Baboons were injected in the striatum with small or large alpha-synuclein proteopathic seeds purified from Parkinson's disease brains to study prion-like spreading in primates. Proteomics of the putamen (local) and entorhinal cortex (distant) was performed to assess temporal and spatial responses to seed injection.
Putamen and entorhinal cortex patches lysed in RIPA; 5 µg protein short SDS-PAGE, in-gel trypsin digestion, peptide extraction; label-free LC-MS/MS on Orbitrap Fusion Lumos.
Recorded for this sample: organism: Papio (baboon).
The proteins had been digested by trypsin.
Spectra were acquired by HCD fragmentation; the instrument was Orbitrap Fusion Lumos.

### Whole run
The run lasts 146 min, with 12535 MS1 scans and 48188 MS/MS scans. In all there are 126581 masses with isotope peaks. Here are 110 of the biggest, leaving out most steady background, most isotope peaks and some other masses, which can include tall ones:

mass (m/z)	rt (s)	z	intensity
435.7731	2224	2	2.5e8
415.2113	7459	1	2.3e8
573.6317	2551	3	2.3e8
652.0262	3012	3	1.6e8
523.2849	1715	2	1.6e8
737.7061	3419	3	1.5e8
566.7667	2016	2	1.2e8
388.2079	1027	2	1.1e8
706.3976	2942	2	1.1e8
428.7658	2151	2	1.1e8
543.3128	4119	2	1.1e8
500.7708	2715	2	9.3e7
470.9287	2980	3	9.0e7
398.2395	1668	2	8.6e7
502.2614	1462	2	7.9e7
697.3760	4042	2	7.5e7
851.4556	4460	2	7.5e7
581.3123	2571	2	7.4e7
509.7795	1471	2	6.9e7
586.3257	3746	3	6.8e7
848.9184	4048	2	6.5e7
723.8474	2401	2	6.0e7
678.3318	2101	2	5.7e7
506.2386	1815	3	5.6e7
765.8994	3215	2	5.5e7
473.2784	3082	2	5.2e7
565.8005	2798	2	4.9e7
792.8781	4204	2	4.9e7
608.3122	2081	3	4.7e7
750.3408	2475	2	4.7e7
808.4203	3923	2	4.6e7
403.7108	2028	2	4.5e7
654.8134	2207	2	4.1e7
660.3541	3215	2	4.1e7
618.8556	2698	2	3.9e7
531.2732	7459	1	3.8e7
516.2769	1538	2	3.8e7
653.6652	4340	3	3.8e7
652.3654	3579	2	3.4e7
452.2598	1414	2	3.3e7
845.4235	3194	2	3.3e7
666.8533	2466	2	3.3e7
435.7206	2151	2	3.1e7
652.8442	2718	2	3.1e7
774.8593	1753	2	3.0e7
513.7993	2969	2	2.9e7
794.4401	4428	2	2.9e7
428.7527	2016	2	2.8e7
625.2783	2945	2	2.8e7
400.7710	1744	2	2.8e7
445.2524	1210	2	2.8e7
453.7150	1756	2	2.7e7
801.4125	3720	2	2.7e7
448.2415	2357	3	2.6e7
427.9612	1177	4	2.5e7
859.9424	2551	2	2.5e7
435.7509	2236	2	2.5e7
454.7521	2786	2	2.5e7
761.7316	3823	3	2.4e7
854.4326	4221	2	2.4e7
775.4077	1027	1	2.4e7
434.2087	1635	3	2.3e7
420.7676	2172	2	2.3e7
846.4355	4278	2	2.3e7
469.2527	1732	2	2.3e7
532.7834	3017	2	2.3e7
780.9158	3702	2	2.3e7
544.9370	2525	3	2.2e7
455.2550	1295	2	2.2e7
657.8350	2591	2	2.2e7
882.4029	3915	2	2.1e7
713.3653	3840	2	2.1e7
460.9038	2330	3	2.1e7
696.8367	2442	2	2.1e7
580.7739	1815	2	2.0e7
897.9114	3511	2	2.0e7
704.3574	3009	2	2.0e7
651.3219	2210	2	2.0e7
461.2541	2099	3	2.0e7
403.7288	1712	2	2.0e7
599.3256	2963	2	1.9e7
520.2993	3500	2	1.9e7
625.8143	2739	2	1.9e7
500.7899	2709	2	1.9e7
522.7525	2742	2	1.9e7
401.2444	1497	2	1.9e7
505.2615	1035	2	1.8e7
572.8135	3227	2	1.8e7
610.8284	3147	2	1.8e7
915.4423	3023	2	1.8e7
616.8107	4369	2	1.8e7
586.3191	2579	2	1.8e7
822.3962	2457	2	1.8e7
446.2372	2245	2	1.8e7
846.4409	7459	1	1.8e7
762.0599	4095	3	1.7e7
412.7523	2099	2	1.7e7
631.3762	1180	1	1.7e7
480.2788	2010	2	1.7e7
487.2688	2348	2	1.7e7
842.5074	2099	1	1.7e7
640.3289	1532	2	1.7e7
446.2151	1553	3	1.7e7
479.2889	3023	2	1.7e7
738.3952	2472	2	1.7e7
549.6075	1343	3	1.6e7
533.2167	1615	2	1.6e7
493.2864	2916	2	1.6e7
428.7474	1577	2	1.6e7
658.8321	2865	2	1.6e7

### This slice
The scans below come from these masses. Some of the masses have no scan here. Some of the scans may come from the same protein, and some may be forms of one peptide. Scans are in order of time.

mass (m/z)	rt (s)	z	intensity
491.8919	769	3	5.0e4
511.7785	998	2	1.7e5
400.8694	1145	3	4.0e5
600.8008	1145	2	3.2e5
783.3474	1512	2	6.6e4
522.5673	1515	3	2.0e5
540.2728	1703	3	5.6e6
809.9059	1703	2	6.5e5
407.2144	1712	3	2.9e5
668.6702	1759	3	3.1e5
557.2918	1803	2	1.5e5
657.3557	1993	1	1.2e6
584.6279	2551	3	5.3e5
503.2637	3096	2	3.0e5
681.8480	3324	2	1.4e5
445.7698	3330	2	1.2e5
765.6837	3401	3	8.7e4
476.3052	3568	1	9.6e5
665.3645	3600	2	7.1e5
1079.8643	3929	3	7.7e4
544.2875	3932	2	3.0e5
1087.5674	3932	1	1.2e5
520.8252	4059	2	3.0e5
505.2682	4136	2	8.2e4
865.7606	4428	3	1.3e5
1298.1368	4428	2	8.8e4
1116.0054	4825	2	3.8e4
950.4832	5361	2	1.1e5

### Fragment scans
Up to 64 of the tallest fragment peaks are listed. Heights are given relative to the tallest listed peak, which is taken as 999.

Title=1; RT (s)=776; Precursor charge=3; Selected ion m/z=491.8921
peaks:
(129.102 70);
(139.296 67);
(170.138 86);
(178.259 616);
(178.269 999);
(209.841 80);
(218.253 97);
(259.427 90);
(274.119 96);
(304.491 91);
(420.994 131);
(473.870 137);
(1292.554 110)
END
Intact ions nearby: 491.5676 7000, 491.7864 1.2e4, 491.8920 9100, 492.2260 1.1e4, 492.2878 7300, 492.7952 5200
Candidate peptides: unassigned

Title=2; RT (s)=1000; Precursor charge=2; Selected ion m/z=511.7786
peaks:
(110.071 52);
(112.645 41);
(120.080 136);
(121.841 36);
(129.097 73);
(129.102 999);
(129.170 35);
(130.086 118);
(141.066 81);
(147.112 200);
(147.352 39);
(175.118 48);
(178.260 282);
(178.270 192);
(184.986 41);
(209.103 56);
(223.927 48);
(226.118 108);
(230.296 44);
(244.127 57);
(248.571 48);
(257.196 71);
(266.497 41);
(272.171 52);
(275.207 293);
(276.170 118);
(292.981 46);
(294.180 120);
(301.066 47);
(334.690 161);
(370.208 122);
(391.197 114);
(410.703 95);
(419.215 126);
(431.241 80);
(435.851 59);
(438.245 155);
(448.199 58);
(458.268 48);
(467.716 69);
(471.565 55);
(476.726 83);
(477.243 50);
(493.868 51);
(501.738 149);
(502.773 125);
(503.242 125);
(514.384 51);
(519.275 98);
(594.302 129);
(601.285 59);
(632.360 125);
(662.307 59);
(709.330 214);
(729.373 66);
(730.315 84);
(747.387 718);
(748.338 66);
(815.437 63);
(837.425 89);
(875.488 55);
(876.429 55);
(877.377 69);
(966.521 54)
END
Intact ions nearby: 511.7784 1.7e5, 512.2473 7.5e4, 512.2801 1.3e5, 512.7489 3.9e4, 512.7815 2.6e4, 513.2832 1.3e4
Candidate peptides:
1) FKDLEDKK (prob. 99%)
Protein: Ubiquitin carboxyl-terminal hydrolase (USP14, A0A8I5NBP1, Papio anubis)
Peaks accounted for: 120.080: imm(F) | 129.102: y1-H2O | 130.086: y1-NH3 | 147.112: y1 | 244.127: b4-NH3 2+ | 257.196: y2-H2O | 275.207: y2 | 276.170: b2 | 391.197: b3 | 438.245: y7 2+ | 502.773: parent-H2O 2+ | 519.275: y4 | 632.360: y5 | 729.373: y6-H2O | 747.387: y6 | 875.488: y7

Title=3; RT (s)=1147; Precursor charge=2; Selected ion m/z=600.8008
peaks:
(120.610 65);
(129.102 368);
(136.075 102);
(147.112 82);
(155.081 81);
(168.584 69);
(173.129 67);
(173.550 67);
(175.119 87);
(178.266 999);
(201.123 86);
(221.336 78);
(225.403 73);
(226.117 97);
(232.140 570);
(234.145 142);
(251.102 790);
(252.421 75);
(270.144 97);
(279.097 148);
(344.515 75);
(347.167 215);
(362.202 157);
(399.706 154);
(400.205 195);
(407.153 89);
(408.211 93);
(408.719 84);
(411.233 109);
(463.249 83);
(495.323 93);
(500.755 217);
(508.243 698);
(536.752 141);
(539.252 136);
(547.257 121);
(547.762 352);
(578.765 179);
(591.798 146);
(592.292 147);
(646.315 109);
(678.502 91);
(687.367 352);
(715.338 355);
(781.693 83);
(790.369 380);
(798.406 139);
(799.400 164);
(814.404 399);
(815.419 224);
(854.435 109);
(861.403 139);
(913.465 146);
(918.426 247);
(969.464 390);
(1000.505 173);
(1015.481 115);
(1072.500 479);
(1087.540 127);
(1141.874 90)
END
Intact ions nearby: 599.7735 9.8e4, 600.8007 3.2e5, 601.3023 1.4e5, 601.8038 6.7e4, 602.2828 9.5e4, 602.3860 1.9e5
Candidate peptides:
1) KGPGAGSALDDGR (prob. 99%)
Protein: AP-2 complex subunit alpha (AP2A1, A0A2I3LTA7, Papio anubis)
Peaks accounted for: 175.119: y1 | 226.117: b6-NH3 2+ | 232.140: y2 | 347.167: y3 | 411.233: b5 | 508.243: y11 2+ | 536.752: y12 2+ | 591.798: parent-H2O 2+ | 592.292: parent-NH3 2+ | 646.315: y6 | 715.338: y7-H2O | 790.369: y8 | 854.435: b10 | 861.403: y9 | 918.426: y10 | 969.464: b11 | 1015.481: y11 | 1072.500: y12

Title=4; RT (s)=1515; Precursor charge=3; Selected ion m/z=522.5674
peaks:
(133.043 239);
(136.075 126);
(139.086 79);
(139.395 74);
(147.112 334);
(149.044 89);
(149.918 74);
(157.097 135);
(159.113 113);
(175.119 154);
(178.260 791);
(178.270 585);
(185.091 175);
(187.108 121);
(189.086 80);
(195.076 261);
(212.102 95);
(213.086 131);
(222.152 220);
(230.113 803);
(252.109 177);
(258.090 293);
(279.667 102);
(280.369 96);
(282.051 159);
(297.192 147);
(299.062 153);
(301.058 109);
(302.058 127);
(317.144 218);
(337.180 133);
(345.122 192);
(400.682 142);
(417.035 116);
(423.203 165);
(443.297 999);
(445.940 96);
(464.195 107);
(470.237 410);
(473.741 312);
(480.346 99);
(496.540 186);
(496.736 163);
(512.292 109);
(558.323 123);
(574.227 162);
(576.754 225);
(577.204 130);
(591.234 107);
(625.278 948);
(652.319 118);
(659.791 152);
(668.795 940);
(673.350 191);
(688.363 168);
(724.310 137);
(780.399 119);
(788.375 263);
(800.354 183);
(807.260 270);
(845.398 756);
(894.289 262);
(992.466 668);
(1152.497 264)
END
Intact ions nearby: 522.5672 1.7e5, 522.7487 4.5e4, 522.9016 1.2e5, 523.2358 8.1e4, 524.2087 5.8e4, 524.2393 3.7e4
Candidate peptides:
1) TQSPC(cam)FGDDDPAKK (prob. 99%)
Protein: Secernin 1 (A0A096MSI2, Papio anubis)
Peaks accounted for: 133.043: imm(C(cam)) | 147.112: y1 | 157.097: internal-SP-CO | 185.091: internal-SP | 212.102: b2-H2O | 213.086: b2-NH3 | 222.152: y4 2+ | 230.113: b2 | 258.090: internal-PC(cam) | 279.667: y5 2+ | 297.192: internal-PAK | 317.144: b3 | 337.180: y6 2+ | 345.122: internal-SPC(cam) | 423.203: y8 2+ | 443.297: y4 | 496.736: y9 2+ | 558.323: y5 | 574.227: b5 | 576.754: y10 2+ | 577.204: internal-PC(cam)FGD | 625.278: y11 2+ | 659.791: y12-H2O 2+ | 668.795: y12 2+ | 673.350: y6 | 724.310: y13-NH3 2+ | 788.375: y7 | 845.398: y8 | 992.466: y9 | 1152.497: y10

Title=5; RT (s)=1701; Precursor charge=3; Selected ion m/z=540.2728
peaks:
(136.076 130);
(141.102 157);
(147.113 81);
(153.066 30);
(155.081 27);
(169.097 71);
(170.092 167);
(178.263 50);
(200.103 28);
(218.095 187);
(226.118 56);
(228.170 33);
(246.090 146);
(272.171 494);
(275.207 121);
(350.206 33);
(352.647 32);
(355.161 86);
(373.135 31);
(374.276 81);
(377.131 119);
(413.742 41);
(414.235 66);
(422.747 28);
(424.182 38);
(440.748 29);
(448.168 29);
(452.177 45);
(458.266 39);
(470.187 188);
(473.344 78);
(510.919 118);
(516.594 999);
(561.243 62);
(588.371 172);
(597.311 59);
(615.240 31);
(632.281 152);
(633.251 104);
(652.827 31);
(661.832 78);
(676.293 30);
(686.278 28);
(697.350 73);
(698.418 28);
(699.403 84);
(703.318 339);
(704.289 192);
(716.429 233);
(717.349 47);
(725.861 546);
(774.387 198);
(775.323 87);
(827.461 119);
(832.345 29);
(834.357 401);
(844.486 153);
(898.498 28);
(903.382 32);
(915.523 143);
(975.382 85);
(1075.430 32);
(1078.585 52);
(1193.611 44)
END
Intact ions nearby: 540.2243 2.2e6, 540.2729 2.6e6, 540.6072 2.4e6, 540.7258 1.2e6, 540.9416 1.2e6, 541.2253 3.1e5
Candidate peptides:
1) APGAEDYAQQDVVKK (prob. 99%)
Protein: 2',3'-cyclic-nucleotide 3'-phosphodiesterase (CNP, A0A096P5R1, Papio anubis)
Peaks accounted for: 136.076: imm(Y) | 141.102: a2 | 147.113: y1 | 155.081: internal-PG | 169.097: b2 | 200.103: internal-AQ | 226.118: b3 | 228.170: internal-VK | 275.207: y2 | 350.206: y6-NH3 2+ | 355.161: internal-PGAE | 373.135: internal-GAED | 374.276: y3 | 413.742: y7-H2O 2+ | 414.235: y7-NH3 2+ | 422.747: y7 2+ | 458.266: y8 2+ | 470.187: internal-PGAED | 473.344: y4 | 516.594: y14 3+ | 588.371: y5 | 597.311: y10 2+ | 633.251: internal-PGAEDY | 652.827: y11-H2O 2+ | 661.832: y11 2+ | 676.293: a7 | 686.278: b7-H2O | 697.350: y12 2+ | 698.418: y6-H2O | 699.403: y6-NH3 | 704.289: b7 | 716.429: y6 | 717.349: y13-NH3 2+ | 725.861: y13 2+ | 774.387: y14 2+ | 775.323: b8 | 827.461: y7-NH3 | 844.486: y7 | 898.498: y8-NH3 | 903.382: b9 | 915.523: y8 | 1078.585: y9 | 1193.611: y10

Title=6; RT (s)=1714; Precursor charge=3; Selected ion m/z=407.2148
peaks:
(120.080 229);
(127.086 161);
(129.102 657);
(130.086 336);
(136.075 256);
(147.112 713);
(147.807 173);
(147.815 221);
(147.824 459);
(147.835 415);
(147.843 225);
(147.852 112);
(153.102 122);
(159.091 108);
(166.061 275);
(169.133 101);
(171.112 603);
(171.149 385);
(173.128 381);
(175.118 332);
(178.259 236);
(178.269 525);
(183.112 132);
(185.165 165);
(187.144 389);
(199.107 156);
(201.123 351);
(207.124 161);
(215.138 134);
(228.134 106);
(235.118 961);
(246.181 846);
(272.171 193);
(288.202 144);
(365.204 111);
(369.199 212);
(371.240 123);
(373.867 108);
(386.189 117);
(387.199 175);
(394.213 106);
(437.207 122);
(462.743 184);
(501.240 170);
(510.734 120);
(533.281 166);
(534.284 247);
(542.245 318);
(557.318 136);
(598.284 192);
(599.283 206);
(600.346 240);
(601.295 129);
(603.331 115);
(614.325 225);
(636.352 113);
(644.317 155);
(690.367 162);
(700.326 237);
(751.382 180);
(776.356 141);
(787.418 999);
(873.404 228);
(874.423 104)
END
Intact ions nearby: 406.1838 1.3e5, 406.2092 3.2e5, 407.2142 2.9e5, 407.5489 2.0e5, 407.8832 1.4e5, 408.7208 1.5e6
Candidate peptides:
1) TPPHPSIEDVK (prob. 99%)
Protein: RAVE complex protein Rav1 C-terminal domain-containing protein (A0A8I5NC54, Papio anubis)
Peaks accounted for: 129.102: y1-H2O | 130.086: y1-NH3 | 147.112: y1 | 171.112: a2 | 199.107: b2 | 246.181: y2 | 394.213: y7 2+ | 462.743: y8 2+ | 542.245: internal-PSIED | 603.331: y5 | 690.367: y6 | 787.418: y7

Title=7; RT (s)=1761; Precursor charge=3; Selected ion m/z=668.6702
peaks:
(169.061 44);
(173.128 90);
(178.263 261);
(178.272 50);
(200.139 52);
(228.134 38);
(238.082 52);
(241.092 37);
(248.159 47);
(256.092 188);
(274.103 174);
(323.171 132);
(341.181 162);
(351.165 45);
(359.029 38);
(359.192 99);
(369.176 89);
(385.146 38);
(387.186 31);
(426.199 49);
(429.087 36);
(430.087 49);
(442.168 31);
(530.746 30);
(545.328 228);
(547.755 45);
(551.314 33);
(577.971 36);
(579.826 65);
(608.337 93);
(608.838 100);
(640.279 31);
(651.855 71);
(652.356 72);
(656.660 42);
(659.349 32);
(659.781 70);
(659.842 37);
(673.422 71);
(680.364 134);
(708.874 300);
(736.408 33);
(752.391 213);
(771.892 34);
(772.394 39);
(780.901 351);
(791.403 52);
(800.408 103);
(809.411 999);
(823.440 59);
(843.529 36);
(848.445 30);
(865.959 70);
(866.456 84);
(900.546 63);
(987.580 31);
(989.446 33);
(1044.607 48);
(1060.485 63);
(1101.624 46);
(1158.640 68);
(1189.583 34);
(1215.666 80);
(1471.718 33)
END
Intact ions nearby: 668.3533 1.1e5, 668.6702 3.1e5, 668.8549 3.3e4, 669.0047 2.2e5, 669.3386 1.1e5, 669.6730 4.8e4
Candidate peptides:
1) EGSIGGSGGSGGGGSGGLKPSITK (prob. 75%)
Peaks accounted for: 169.061: b2-H2O | 228.134: internal-IGG | 248.159: y2 | 256.092: b3-H2O | 274.103: b3 | 359.192: a4 | 369.176: b4-H2O | 387.186: b4 | 426.199: b5-H2O | 545.328: y5 | 551.314: y12 2+ | 579.826: y13 2+ | 608.337: y14 2+ | 608.838: y14 2+ M+1 | 651.855: y15 2+ | 652.356: y15 2+ M+1 | 673.422: y6 | 680.364: y16 2+ | 708.874: y17 2+ | 752.391: y18 2+ | 771.892: y19-H2O 2+ | 772.394: y19-NH3 2+ | 780.901: y19 2+ | 800.408: y20-H2O 2+ | 809.411: y20 2+ | 843.529: y8 | 865.959: y21 2+ | 866.456: y21 2+ M+1 | 900.546: y9 | 987.580: y10 | 1044.607: y11 | 1101.624: y12 | 1158.640: y13 | 1215.666: y14

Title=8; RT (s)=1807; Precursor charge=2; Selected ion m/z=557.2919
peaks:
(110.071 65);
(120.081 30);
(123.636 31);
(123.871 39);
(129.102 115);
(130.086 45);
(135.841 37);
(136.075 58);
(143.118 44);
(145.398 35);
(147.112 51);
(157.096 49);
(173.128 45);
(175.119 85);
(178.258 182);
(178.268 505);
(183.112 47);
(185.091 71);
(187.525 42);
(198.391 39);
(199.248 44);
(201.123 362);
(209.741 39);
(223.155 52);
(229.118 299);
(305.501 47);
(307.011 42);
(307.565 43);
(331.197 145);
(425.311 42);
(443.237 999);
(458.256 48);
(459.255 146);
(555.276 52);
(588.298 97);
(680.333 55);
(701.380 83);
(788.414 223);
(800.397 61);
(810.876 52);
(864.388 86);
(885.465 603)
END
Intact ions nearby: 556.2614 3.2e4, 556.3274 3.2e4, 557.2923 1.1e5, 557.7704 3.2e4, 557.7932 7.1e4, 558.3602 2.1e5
Candidate peptides:
1) VEPSLEGAPSK (prob. 99%)
Protein: Ermin (ERMN, A0A096MV43, Papio anubis)
Peaks accounted for: 129.102: y1-H2O | 130.086: y1-NH3 | 147.112: y1 | 157.096: internal-PS-CO | 185.091: internal-PS | 201.123: a2 | 229.118: b2 | 331.197: y3 | 443.237: y9 2+ | 459.255: y5 | 555.276: internal-PSLEGA | 588.298: y6 | 701.380: y7 | 788.414: y8 | 885.465: y9

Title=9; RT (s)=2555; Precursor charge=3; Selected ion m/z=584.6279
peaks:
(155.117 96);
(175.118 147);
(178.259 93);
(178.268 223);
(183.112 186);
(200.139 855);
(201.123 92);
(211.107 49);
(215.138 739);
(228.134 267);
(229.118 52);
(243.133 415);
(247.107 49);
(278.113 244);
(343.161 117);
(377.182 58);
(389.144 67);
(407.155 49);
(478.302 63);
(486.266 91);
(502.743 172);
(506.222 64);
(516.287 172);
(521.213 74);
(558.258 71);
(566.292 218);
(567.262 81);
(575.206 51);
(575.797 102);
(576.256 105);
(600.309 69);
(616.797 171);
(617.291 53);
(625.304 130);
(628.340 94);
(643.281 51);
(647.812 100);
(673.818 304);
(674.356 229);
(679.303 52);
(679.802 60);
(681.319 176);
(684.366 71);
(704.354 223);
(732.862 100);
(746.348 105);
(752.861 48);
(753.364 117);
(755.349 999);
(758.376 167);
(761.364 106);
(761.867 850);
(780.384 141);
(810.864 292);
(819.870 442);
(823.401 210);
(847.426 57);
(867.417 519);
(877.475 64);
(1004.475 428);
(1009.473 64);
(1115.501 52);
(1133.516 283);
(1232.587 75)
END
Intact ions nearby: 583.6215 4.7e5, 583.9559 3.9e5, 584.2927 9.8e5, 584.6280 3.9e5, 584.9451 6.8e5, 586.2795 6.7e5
Candidate peptides: unidentified
Seems to contain ions of: IEYNVEHSVDYVER/3 at m/z 584.61, with 175.118: y1 | 243.133: b2 | 566.292: y4 | 681.319: y5 | 780.384: y6 | 867.417: y7 | 1004.475: y8 | 1133.516: y9 | 1232.587: y10

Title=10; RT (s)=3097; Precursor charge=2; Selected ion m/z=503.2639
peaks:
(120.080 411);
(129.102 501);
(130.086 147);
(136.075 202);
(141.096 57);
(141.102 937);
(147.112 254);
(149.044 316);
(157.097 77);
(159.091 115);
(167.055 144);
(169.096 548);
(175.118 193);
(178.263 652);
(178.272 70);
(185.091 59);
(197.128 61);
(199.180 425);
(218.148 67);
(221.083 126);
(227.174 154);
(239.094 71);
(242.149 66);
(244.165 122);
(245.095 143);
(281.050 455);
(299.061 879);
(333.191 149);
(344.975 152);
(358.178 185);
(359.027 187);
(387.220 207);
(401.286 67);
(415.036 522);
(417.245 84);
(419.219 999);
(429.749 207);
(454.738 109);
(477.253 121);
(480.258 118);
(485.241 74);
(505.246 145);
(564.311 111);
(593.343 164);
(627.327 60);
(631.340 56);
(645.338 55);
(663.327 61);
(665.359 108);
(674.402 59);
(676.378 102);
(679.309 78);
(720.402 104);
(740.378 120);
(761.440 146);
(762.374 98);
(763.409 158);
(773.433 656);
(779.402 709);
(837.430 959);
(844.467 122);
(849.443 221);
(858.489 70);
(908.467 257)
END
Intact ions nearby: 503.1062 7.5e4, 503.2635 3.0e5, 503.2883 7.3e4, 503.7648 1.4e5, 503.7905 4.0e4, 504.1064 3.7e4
Candidate peptides:
1) PAPM(ox)IFWK (prob. 99%)
Protein: OX-2 membrane glycoprotein (CD200, A0A2I3LGN1, Papio anubis)
Peaks accounted for: 120.080: imm(F) | 129.102: y1-H2O | 130.086: y1-NH3 | 141.102: a2 | 147.112: y1 | 159.091: imm(W) | 169.096: b2 | 333.191: y2 | 358.178: internal-PM(ox)I | 387.220: y6-CH4SO 2+ | 419.219: y6 2+ | 454.738: y7 2+ | 480.258: y3 | 505.246: internal-PM(ox)IF | 593.343: y4 | 676.378: y5-CH4SO | 740.378: y5 | 773.433: y6-CH4SO | 837.430: y6 | 844.467: y7-CH4SO | 908.467: y7

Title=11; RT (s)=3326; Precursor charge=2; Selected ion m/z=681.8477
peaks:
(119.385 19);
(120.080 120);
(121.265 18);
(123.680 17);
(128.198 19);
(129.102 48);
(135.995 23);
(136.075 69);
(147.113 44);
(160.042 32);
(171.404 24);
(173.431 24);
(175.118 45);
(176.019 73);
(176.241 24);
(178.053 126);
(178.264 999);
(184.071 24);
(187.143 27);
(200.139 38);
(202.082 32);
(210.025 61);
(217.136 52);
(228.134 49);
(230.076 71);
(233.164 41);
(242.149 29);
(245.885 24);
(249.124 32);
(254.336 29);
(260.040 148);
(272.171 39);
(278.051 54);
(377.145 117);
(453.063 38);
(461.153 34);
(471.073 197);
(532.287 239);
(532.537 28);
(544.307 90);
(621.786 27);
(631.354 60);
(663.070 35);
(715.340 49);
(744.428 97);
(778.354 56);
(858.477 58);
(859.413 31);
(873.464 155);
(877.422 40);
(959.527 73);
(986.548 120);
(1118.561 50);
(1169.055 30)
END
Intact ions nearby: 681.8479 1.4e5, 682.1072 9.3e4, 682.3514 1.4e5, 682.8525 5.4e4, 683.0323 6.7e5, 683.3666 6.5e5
Candidate peptides:
1) NDFIESLPNSVK (prob. 99%)
Protein: Nucleosome assembly protein 1 like 5 (NAP1L5, A0A096N2I1, Papio anubis)
Peaks accounted for: 120.080: imm(F) | 129.102: y1-H2O | 147.113: y1 | 202.082: a2 | 230.076: b2 | 377.145: b3 | 544.307: y5 | 744.428: y7 | 873.464: y8 | 986.548: y9

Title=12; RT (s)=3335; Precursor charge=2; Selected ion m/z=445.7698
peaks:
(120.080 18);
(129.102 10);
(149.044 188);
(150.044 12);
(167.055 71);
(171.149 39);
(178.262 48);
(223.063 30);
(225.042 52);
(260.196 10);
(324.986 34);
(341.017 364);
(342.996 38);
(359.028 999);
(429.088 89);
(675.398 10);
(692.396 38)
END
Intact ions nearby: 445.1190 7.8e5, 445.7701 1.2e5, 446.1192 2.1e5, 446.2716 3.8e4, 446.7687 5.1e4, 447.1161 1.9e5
Candidate peptides:
1) VVFN(deam)GLLK (prob. 50%)
Protein: Protein kinase C epsilon type (PRKCE, A0A8I5NUI2, Papio anubis), if the peptide is right
Peaks accounted for: 120.080: imm(F) | 129.102: y1-H2O | 171.149: a2 | 260.196: y2 | 692.396: y6

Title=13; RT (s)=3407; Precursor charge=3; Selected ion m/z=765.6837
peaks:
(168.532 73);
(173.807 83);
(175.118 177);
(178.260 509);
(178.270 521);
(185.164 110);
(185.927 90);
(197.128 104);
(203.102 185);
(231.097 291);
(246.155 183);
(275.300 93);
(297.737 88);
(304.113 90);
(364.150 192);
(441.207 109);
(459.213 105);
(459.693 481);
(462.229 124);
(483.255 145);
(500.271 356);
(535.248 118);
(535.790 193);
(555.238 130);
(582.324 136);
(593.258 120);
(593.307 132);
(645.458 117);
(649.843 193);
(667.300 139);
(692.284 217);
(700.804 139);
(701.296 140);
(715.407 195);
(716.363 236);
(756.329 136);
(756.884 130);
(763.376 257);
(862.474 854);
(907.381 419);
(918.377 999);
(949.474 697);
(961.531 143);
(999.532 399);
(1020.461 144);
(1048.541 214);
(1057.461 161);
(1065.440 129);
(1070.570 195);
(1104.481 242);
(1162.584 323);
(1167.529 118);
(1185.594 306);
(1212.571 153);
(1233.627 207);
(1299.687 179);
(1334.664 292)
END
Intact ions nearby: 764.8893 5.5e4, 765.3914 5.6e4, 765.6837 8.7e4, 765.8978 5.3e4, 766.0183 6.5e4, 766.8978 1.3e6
Candidate peptides:
1) DKNTPSPFIETFPEDDEASR (prob. 90%)
Protein: Glutamate--cysteine ligase (GCLC, A0A8I5NEU0, Papio anubis)
Peaks accounted for: 175.118: y1 | 441.207: b4-H2O | 459.213: b4 | 459.693: y8 2+ | 462.229: y4 | 692.284: y6 | 918.377: y8 | 1065.440: y9

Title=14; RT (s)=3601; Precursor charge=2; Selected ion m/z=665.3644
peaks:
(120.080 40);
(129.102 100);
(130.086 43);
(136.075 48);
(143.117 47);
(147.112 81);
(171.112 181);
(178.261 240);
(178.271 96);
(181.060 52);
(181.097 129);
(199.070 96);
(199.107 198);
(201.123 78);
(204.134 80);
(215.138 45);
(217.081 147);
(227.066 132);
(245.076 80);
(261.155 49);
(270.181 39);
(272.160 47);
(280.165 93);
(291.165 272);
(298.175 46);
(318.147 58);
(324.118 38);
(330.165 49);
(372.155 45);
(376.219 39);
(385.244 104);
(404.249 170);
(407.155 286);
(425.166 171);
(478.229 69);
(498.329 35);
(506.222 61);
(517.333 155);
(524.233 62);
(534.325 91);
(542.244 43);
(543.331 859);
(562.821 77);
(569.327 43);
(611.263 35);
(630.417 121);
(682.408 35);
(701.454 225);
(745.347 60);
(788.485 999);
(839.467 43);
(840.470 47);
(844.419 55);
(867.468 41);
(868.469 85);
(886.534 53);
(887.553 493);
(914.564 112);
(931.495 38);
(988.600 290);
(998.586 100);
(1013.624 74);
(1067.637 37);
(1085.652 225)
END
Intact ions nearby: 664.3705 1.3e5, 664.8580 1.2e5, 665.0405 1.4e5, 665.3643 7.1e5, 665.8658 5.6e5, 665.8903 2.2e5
Candidate peptides:
1) EDPTVSALLISGK (prob. 99%)
Protein: Glutathione S-transferase omega (A0A096P6I7, Papio anubis)
Peaks accounted for: 129.102: y1-H2O | 130.086: y1-NH3 | 147.112: y1 | 171.112: internal-PT-CO | 181.097: internal-PT-H2O | 199.107: internal-PT | 201.123: internal-TV | 204.134: y2 | 217.081: a2 | 227.066: b2-H2O | 245.076: b2 | 272.160: internal-SAL | 280.165: internal-PTV-H2O | 291.165: y3 | 298.175: internal-PTV | 324.118: b3-H2O | 385.244: internal-SALL | 404.249: y4 | 425.166: b4-H2O | 517.333: y5 | 524.233: b5-H2O | 534.325: y11-H2O 2+ | 542.244: b5 | 543.331: y11 2+ | 569.327: internal-PTVSAL | 611.263: b6-H2O | 630.417: y6 | 701.454: y7 | 788.485: y8 | 887.553: y9 | 988.600: y10 | 1067.637: y11-H2O | 1085.652: y11

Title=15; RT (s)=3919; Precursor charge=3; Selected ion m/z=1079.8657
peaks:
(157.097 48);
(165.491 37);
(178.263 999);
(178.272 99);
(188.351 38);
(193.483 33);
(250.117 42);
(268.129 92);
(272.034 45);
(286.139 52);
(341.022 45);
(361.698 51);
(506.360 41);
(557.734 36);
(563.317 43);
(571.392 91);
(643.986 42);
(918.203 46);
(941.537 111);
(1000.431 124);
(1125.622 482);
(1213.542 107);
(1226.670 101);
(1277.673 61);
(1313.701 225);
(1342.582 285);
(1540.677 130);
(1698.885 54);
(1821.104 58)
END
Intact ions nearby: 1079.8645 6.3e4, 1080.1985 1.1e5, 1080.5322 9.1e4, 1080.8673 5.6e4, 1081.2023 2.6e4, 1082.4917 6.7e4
Candidate peptides:
1) RDPSSNDIN(deam)GGVEPTPSTVSTPSPSADLLGLR (prob. 80%)
2) RDPSSN(deam)DINGGVEPTPSTVSTPSPSADLLGLR (prob. 10%)
Positional isomers that this scan does not fully resolve.
Protein: AP-2 complex subunit alpha (AP2A1, A0A2I3LTA7, Papio anubis)
Peaks accounted for (first sequence): 157.097: internal-GV | 286.139: internal-IN(deam)G | 557.734: b11 2+ | 563.317: y11 2+ | 571.392: y5 | 941.537: y9 | 1000.431: b9 | 1125.622: y11 | 1213.542: b12 | 1226.670: y12 | 1313.701: y13 | 1342.582: b13 | 1540.677: b15

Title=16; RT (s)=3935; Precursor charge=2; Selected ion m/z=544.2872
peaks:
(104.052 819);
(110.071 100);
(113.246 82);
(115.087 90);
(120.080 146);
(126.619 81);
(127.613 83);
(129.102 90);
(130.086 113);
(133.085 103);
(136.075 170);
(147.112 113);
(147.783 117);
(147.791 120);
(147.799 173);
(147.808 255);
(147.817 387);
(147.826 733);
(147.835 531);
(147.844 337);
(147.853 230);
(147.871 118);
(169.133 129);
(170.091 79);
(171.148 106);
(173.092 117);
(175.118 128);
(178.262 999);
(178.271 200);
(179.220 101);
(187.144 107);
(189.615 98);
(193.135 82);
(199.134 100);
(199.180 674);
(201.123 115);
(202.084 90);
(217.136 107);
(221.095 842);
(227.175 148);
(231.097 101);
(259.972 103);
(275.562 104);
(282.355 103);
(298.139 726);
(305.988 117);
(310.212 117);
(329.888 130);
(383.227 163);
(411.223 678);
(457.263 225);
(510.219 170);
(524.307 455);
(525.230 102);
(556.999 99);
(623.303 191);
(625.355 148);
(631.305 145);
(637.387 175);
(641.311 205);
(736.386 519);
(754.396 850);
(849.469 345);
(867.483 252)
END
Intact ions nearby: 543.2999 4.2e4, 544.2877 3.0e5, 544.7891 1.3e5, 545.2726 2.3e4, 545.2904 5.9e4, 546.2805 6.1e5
Candidate peptides:
1) LITEPAEIMA (prob. 99%)
Protein: Adenylyl cyclase-associated protein (CAP2, A0A096NL41, Papio anubis)
Peaks accounted for: 104.052: imm(M) | 199.180: a2 | 221.095: y2 | 227.175: b2 | 298.139: internal-EPA | 310.212: b3-H2O | 411.223: internal-PAEI | 457.263: b4 | 625.355: b6 | 631.305: y6 | 736.386: b7-H2O | 754.396: b7 | 849.469: b8-H2O | 867.483: b8

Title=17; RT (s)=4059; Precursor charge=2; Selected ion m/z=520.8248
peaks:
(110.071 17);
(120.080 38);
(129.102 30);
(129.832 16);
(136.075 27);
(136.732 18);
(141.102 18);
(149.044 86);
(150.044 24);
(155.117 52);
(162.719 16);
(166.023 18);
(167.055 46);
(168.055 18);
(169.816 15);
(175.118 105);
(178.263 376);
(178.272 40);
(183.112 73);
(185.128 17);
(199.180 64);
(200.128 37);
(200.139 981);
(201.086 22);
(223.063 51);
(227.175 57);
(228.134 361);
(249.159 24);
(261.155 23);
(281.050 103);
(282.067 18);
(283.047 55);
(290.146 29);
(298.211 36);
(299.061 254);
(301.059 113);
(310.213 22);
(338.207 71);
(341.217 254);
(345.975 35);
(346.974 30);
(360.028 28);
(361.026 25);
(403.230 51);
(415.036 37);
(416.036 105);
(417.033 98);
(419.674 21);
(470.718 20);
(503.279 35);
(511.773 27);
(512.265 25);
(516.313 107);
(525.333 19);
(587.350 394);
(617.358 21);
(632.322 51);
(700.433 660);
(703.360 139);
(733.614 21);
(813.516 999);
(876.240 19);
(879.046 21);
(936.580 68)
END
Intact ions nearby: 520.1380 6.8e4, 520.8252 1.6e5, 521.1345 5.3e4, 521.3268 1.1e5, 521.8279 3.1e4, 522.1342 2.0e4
Candidate peptides:
1) NIIIALIDR (prob. 99%)
Protein: Vacuolar protein sorting-associated protein 35 (VPS35, A0A2I3N7E6, Papio anubis)
Peaks accounted for: 175.118: y1 | 185.128: internal-IA | 199.180: internal-II-CO | 200.139: a2 | 227.175: internal-II | 228.134: b2 | 290.146: y2 | 298.211: internal-IIA | 341.217: b3 | 403.230: y3 | 516.313: y4 | 525.333: b5 | 587.350: y5 | 700.433: y6 | 813.516: y7

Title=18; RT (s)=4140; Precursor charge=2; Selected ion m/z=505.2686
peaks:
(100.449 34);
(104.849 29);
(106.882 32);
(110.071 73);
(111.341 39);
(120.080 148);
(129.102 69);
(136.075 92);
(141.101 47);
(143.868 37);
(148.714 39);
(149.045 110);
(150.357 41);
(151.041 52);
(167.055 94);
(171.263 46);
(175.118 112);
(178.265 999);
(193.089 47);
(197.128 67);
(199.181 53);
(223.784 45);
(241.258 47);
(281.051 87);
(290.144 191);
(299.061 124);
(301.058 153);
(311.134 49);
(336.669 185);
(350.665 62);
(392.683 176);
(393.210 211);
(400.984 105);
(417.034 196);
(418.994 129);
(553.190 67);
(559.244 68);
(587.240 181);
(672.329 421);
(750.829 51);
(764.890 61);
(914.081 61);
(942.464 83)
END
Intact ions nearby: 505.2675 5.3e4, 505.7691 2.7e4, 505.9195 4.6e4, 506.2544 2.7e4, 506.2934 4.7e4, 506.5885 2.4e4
Candidate peptides: unidentified

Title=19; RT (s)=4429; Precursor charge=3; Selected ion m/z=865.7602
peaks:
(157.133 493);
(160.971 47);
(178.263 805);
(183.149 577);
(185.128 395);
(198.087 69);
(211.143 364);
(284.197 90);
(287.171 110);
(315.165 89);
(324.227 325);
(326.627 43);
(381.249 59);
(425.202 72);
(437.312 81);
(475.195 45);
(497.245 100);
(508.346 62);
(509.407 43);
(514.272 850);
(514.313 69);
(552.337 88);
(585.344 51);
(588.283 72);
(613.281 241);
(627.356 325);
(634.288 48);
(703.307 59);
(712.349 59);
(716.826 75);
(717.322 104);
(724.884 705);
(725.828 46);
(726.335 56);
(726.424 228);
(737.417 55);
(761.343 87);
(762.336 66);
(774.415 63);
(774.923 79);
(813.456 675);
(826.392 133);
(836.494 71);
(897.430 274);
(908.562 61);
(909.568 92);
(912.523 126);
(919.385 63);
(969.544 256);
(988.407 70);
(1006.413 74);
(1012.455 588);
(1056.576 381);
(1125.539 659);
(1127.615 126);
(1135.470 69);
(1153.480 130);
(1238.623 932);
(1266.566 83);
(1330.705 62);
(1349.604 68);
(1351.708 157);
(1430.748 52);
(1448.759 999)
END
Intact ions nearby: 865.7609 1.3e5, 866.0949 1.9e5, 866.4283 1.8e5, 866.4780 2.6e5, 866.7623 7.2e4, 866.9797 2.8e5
Candidate peptides:
1) ASGVC(cam)IDSESFLTTASGVSVLPQNR (prob. 99%)
Protein: Secernin 1 (A0A096MSI2, Papio anubis)
Peaks accounted for: 198.087: b3-H2O | 287.171: a4 | 315.165: b4 | 475.195: b5 | 497.245: y4-NH3 | 514.272: y4 | 588.283: b6 | 627.356: y5 | 703.307: b7 | 726.424: y6 | 813.456: y7 | 912.523: y8 | 919.385: b9 | 969.544: y9 | 988.407: b10-H2O | 1006.413: b10 | 1056.576: y10 | 1127.615: y11 | 1135.470: b11-H2O | 1153.480: b11 | 1266.566: b12 | 1349.604: b13-H2O
Likely co-fragmented peptide: AIVPILLDANVSTYDK/2 at m/z 866.48, with 185.128: b2 | 284.197: b3 | 381.249: b4 | 425.202: y3 | 613.281: y5 | 712.349: y6 | 826.392: y7 | 897.430: y8 | 1012.455: y9 | 1125.539: y10 | 1238.623: y11 | 1351.708: y12 | 1448.759: y13

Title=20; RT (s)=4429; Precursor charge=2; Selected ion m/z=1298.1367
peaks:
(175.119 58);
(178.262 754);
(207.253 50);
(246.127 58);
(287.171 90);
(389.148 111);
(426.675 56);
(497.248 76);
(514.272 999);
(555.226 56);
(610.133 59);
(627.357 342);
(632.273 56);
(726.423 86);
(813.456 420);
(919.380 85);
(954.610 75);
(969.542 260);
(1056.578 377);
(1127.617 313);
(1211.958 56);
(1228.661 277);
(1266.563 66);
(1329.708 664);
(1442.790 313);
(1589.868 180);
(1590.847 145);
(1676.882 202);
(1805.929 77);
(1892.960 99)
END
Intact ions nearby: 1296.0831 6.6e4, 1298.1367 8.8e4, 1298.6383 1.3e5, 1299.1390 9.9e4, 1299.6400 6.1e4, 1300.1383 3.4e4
Same neutral mass as scan 19, in a different charge state and at about the same time. Shared peaks include scan 19's b12, y4, y5, y6, y7, y9, y10 and y11.
Candidate peptides:
1) ASGVC(cam)IDSESFLTTASGVSVLPQNR (prob. 99%)
Protein: Secernin 1 (A0A096MSI2, Papio anubis)
Peaks accounted for: 175.119: y1 | 389.148: internal-C(cam)ID | 497.248: y4-NH3 | 514.272: y4 | 627.357: y5 | 726.423: y6 | 813.456: y7 | 919.380: b9 | 969.542: y9 | 1056.578: y10 | 1127.617: y11 | 1228.661: y12 | 1266.563: b12 | 1329.708: y13 | 1442.790: y14 | 1589.868: y15 | 1676.882: y16 | 1805.929: y17 | 1892.960: y18

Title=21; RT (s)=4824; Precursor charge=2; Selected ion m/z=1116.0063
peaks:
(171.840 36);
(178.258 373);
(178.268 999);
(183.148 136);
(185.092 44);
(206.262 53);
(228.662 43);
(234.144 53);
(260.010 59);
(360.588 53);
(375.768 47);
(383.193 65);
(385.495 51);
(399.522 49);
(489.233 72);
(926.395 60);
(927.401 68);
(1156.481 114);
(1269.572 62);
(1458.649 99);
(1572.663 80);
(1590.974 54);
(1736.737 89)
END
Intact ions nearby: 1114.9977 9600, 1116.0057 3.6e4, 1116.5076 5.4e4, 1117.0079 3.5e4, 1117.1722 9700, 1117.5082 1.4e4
Candidate peptides:
1) LGDPIYDSTITESMDDMLSK (prob. 90%)
Protein: Glutathione hydrolase (GGT7, A0A096NUR6, Papio anubis)
Peaks accounted for: 234.144: y2 | 383.193: b4 | 926.395: y8 | 927.401: y8 M+1 | 1156.481: y10 | 1269.572: y11 | 1572.663: y14

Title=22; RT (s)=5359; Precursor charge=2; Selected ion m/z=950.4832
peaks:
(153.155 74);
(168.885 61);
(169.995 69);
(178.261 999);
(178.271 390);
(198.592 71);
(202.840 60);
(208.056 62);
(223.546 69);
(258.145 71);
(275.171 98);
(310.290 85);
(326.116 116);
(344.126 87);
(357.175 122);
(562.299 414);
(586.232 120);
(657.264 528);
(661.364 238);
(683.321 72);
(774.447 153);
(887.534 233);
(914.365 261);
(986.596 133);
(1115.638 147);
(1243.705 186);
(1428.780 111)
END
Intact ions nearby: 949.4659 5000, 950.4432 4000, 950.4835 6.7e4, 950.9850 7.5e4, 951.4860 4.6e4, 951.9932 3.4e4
Candidate peptides:
1) C(pyrocam)SLQNAQEVLIVTWQK (prob. 70%)
Protein: OX-2 membrane glycoprotein (CD200, A0A2I3LGN1, Papio anubis), if the peptide is right
Peaks accounted for: 258.145: y2-NH3 | 275.171: y2 | 326.116: b3-H2O | 344.126: b3 | 357.175: internal-QEV | 562.299: y4 | 586.232: b5 | 657.264: b6 | 661.364: y5 | 774.447: y6 | 887.534: y7 | 914.365: b8 | 986.596: y8 | 1115.638: y9 | 1243.705: y10 | 1428.780: y12

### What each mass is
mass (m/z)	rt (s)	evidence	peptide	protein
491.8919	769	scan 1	not assigned	-
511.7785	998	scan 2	FKDLEDKK	USP14
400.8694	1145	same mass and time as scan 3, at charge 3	KGPGAGSALDDGR	AP2A1
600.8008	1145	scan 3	KGPGAGSALDDGR	AP2A1
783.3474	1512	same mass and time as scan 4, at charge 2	TQSPC(cam)FGDDDPAKK	Secernin 1 (A0A096MSI2)
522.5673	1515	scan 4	TQSPC(cam)FGDDDPAKK	Secernin 1 (A0A096MSI2)
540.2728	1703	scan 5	APGAEDYAQQDVVKK	CNP
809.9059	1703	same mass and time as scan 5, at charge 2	APGAEDYAQQDVVKK	CNP
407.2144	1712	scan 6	TPPHPSIEDVK	RAVE complex protein Rav1 C-terminal domain-containing protein (A0A8I5NC54)
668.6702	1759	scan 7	EGSIGGSGGSGGGGSGGLKPSITK (uncertain)	-
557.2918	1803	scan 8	VEPSLEGAPSK	ERMN
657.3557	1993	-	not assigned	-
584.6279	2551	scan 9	not assigned	-
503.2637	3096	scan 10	PAPM(ox)IFWK	CD200
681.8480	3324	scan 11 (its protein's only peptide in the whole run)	NDFIESLPNSVK	NAP1L5 (rests on one peptide)
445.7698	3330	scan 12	VVFN(deam)GLLK (only a guess)	PRKCE, if the peptide is right
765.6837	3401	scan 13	DKNTPSPFIETFPEDDEASR	GCLC
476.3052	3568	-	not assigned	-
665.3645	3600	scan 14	EDPTVSALLISGK	Glutathione S-transferase omega (A0A096P6I7)
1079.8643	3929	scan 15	RDPSSNDIN(deam)GGVEPTPSTVSTPSPSADLLGLR (site uncertain)	AP2A1
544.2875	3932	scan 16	LITEPAEIMA	CAP2
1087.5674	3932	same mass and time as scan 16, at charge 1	LITEPAEIMA	CAP2
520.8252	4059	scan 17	NIIIALIDR	VPS35
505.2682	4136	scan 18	not assigned	-
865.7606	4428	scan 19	ASGVC(cam)IDSESFLTTASGVSVLPQNR	Secernin 1 (A0A096MSI2)
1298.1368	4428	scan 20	ASGVC(cam)IDSESFLTTASGVSVLPQNR	Secernin 1 (A0A096MSI2)
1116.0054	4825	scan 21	LGDPIYDSTITESMDDMLSK	GGT7
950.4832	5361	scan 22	C(pyrocam)SLQNAQEVLIVTWQK (uncertain)	CD200, if the peptide is right

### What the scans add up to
- Scans 3 and 15: 2 peptides of AP-2 complex subunit alpha (AP2A1, A0A2I3LTA7, Papio anubis). These scans cover residues 620-664 of its 977 residues.
- Scans 4, 19 and 20: 2 peptides of Secernin 1 (A0A096MSI2, Papio anubis). These scans cover residues 328-352 and 386-399 of its 480 residues.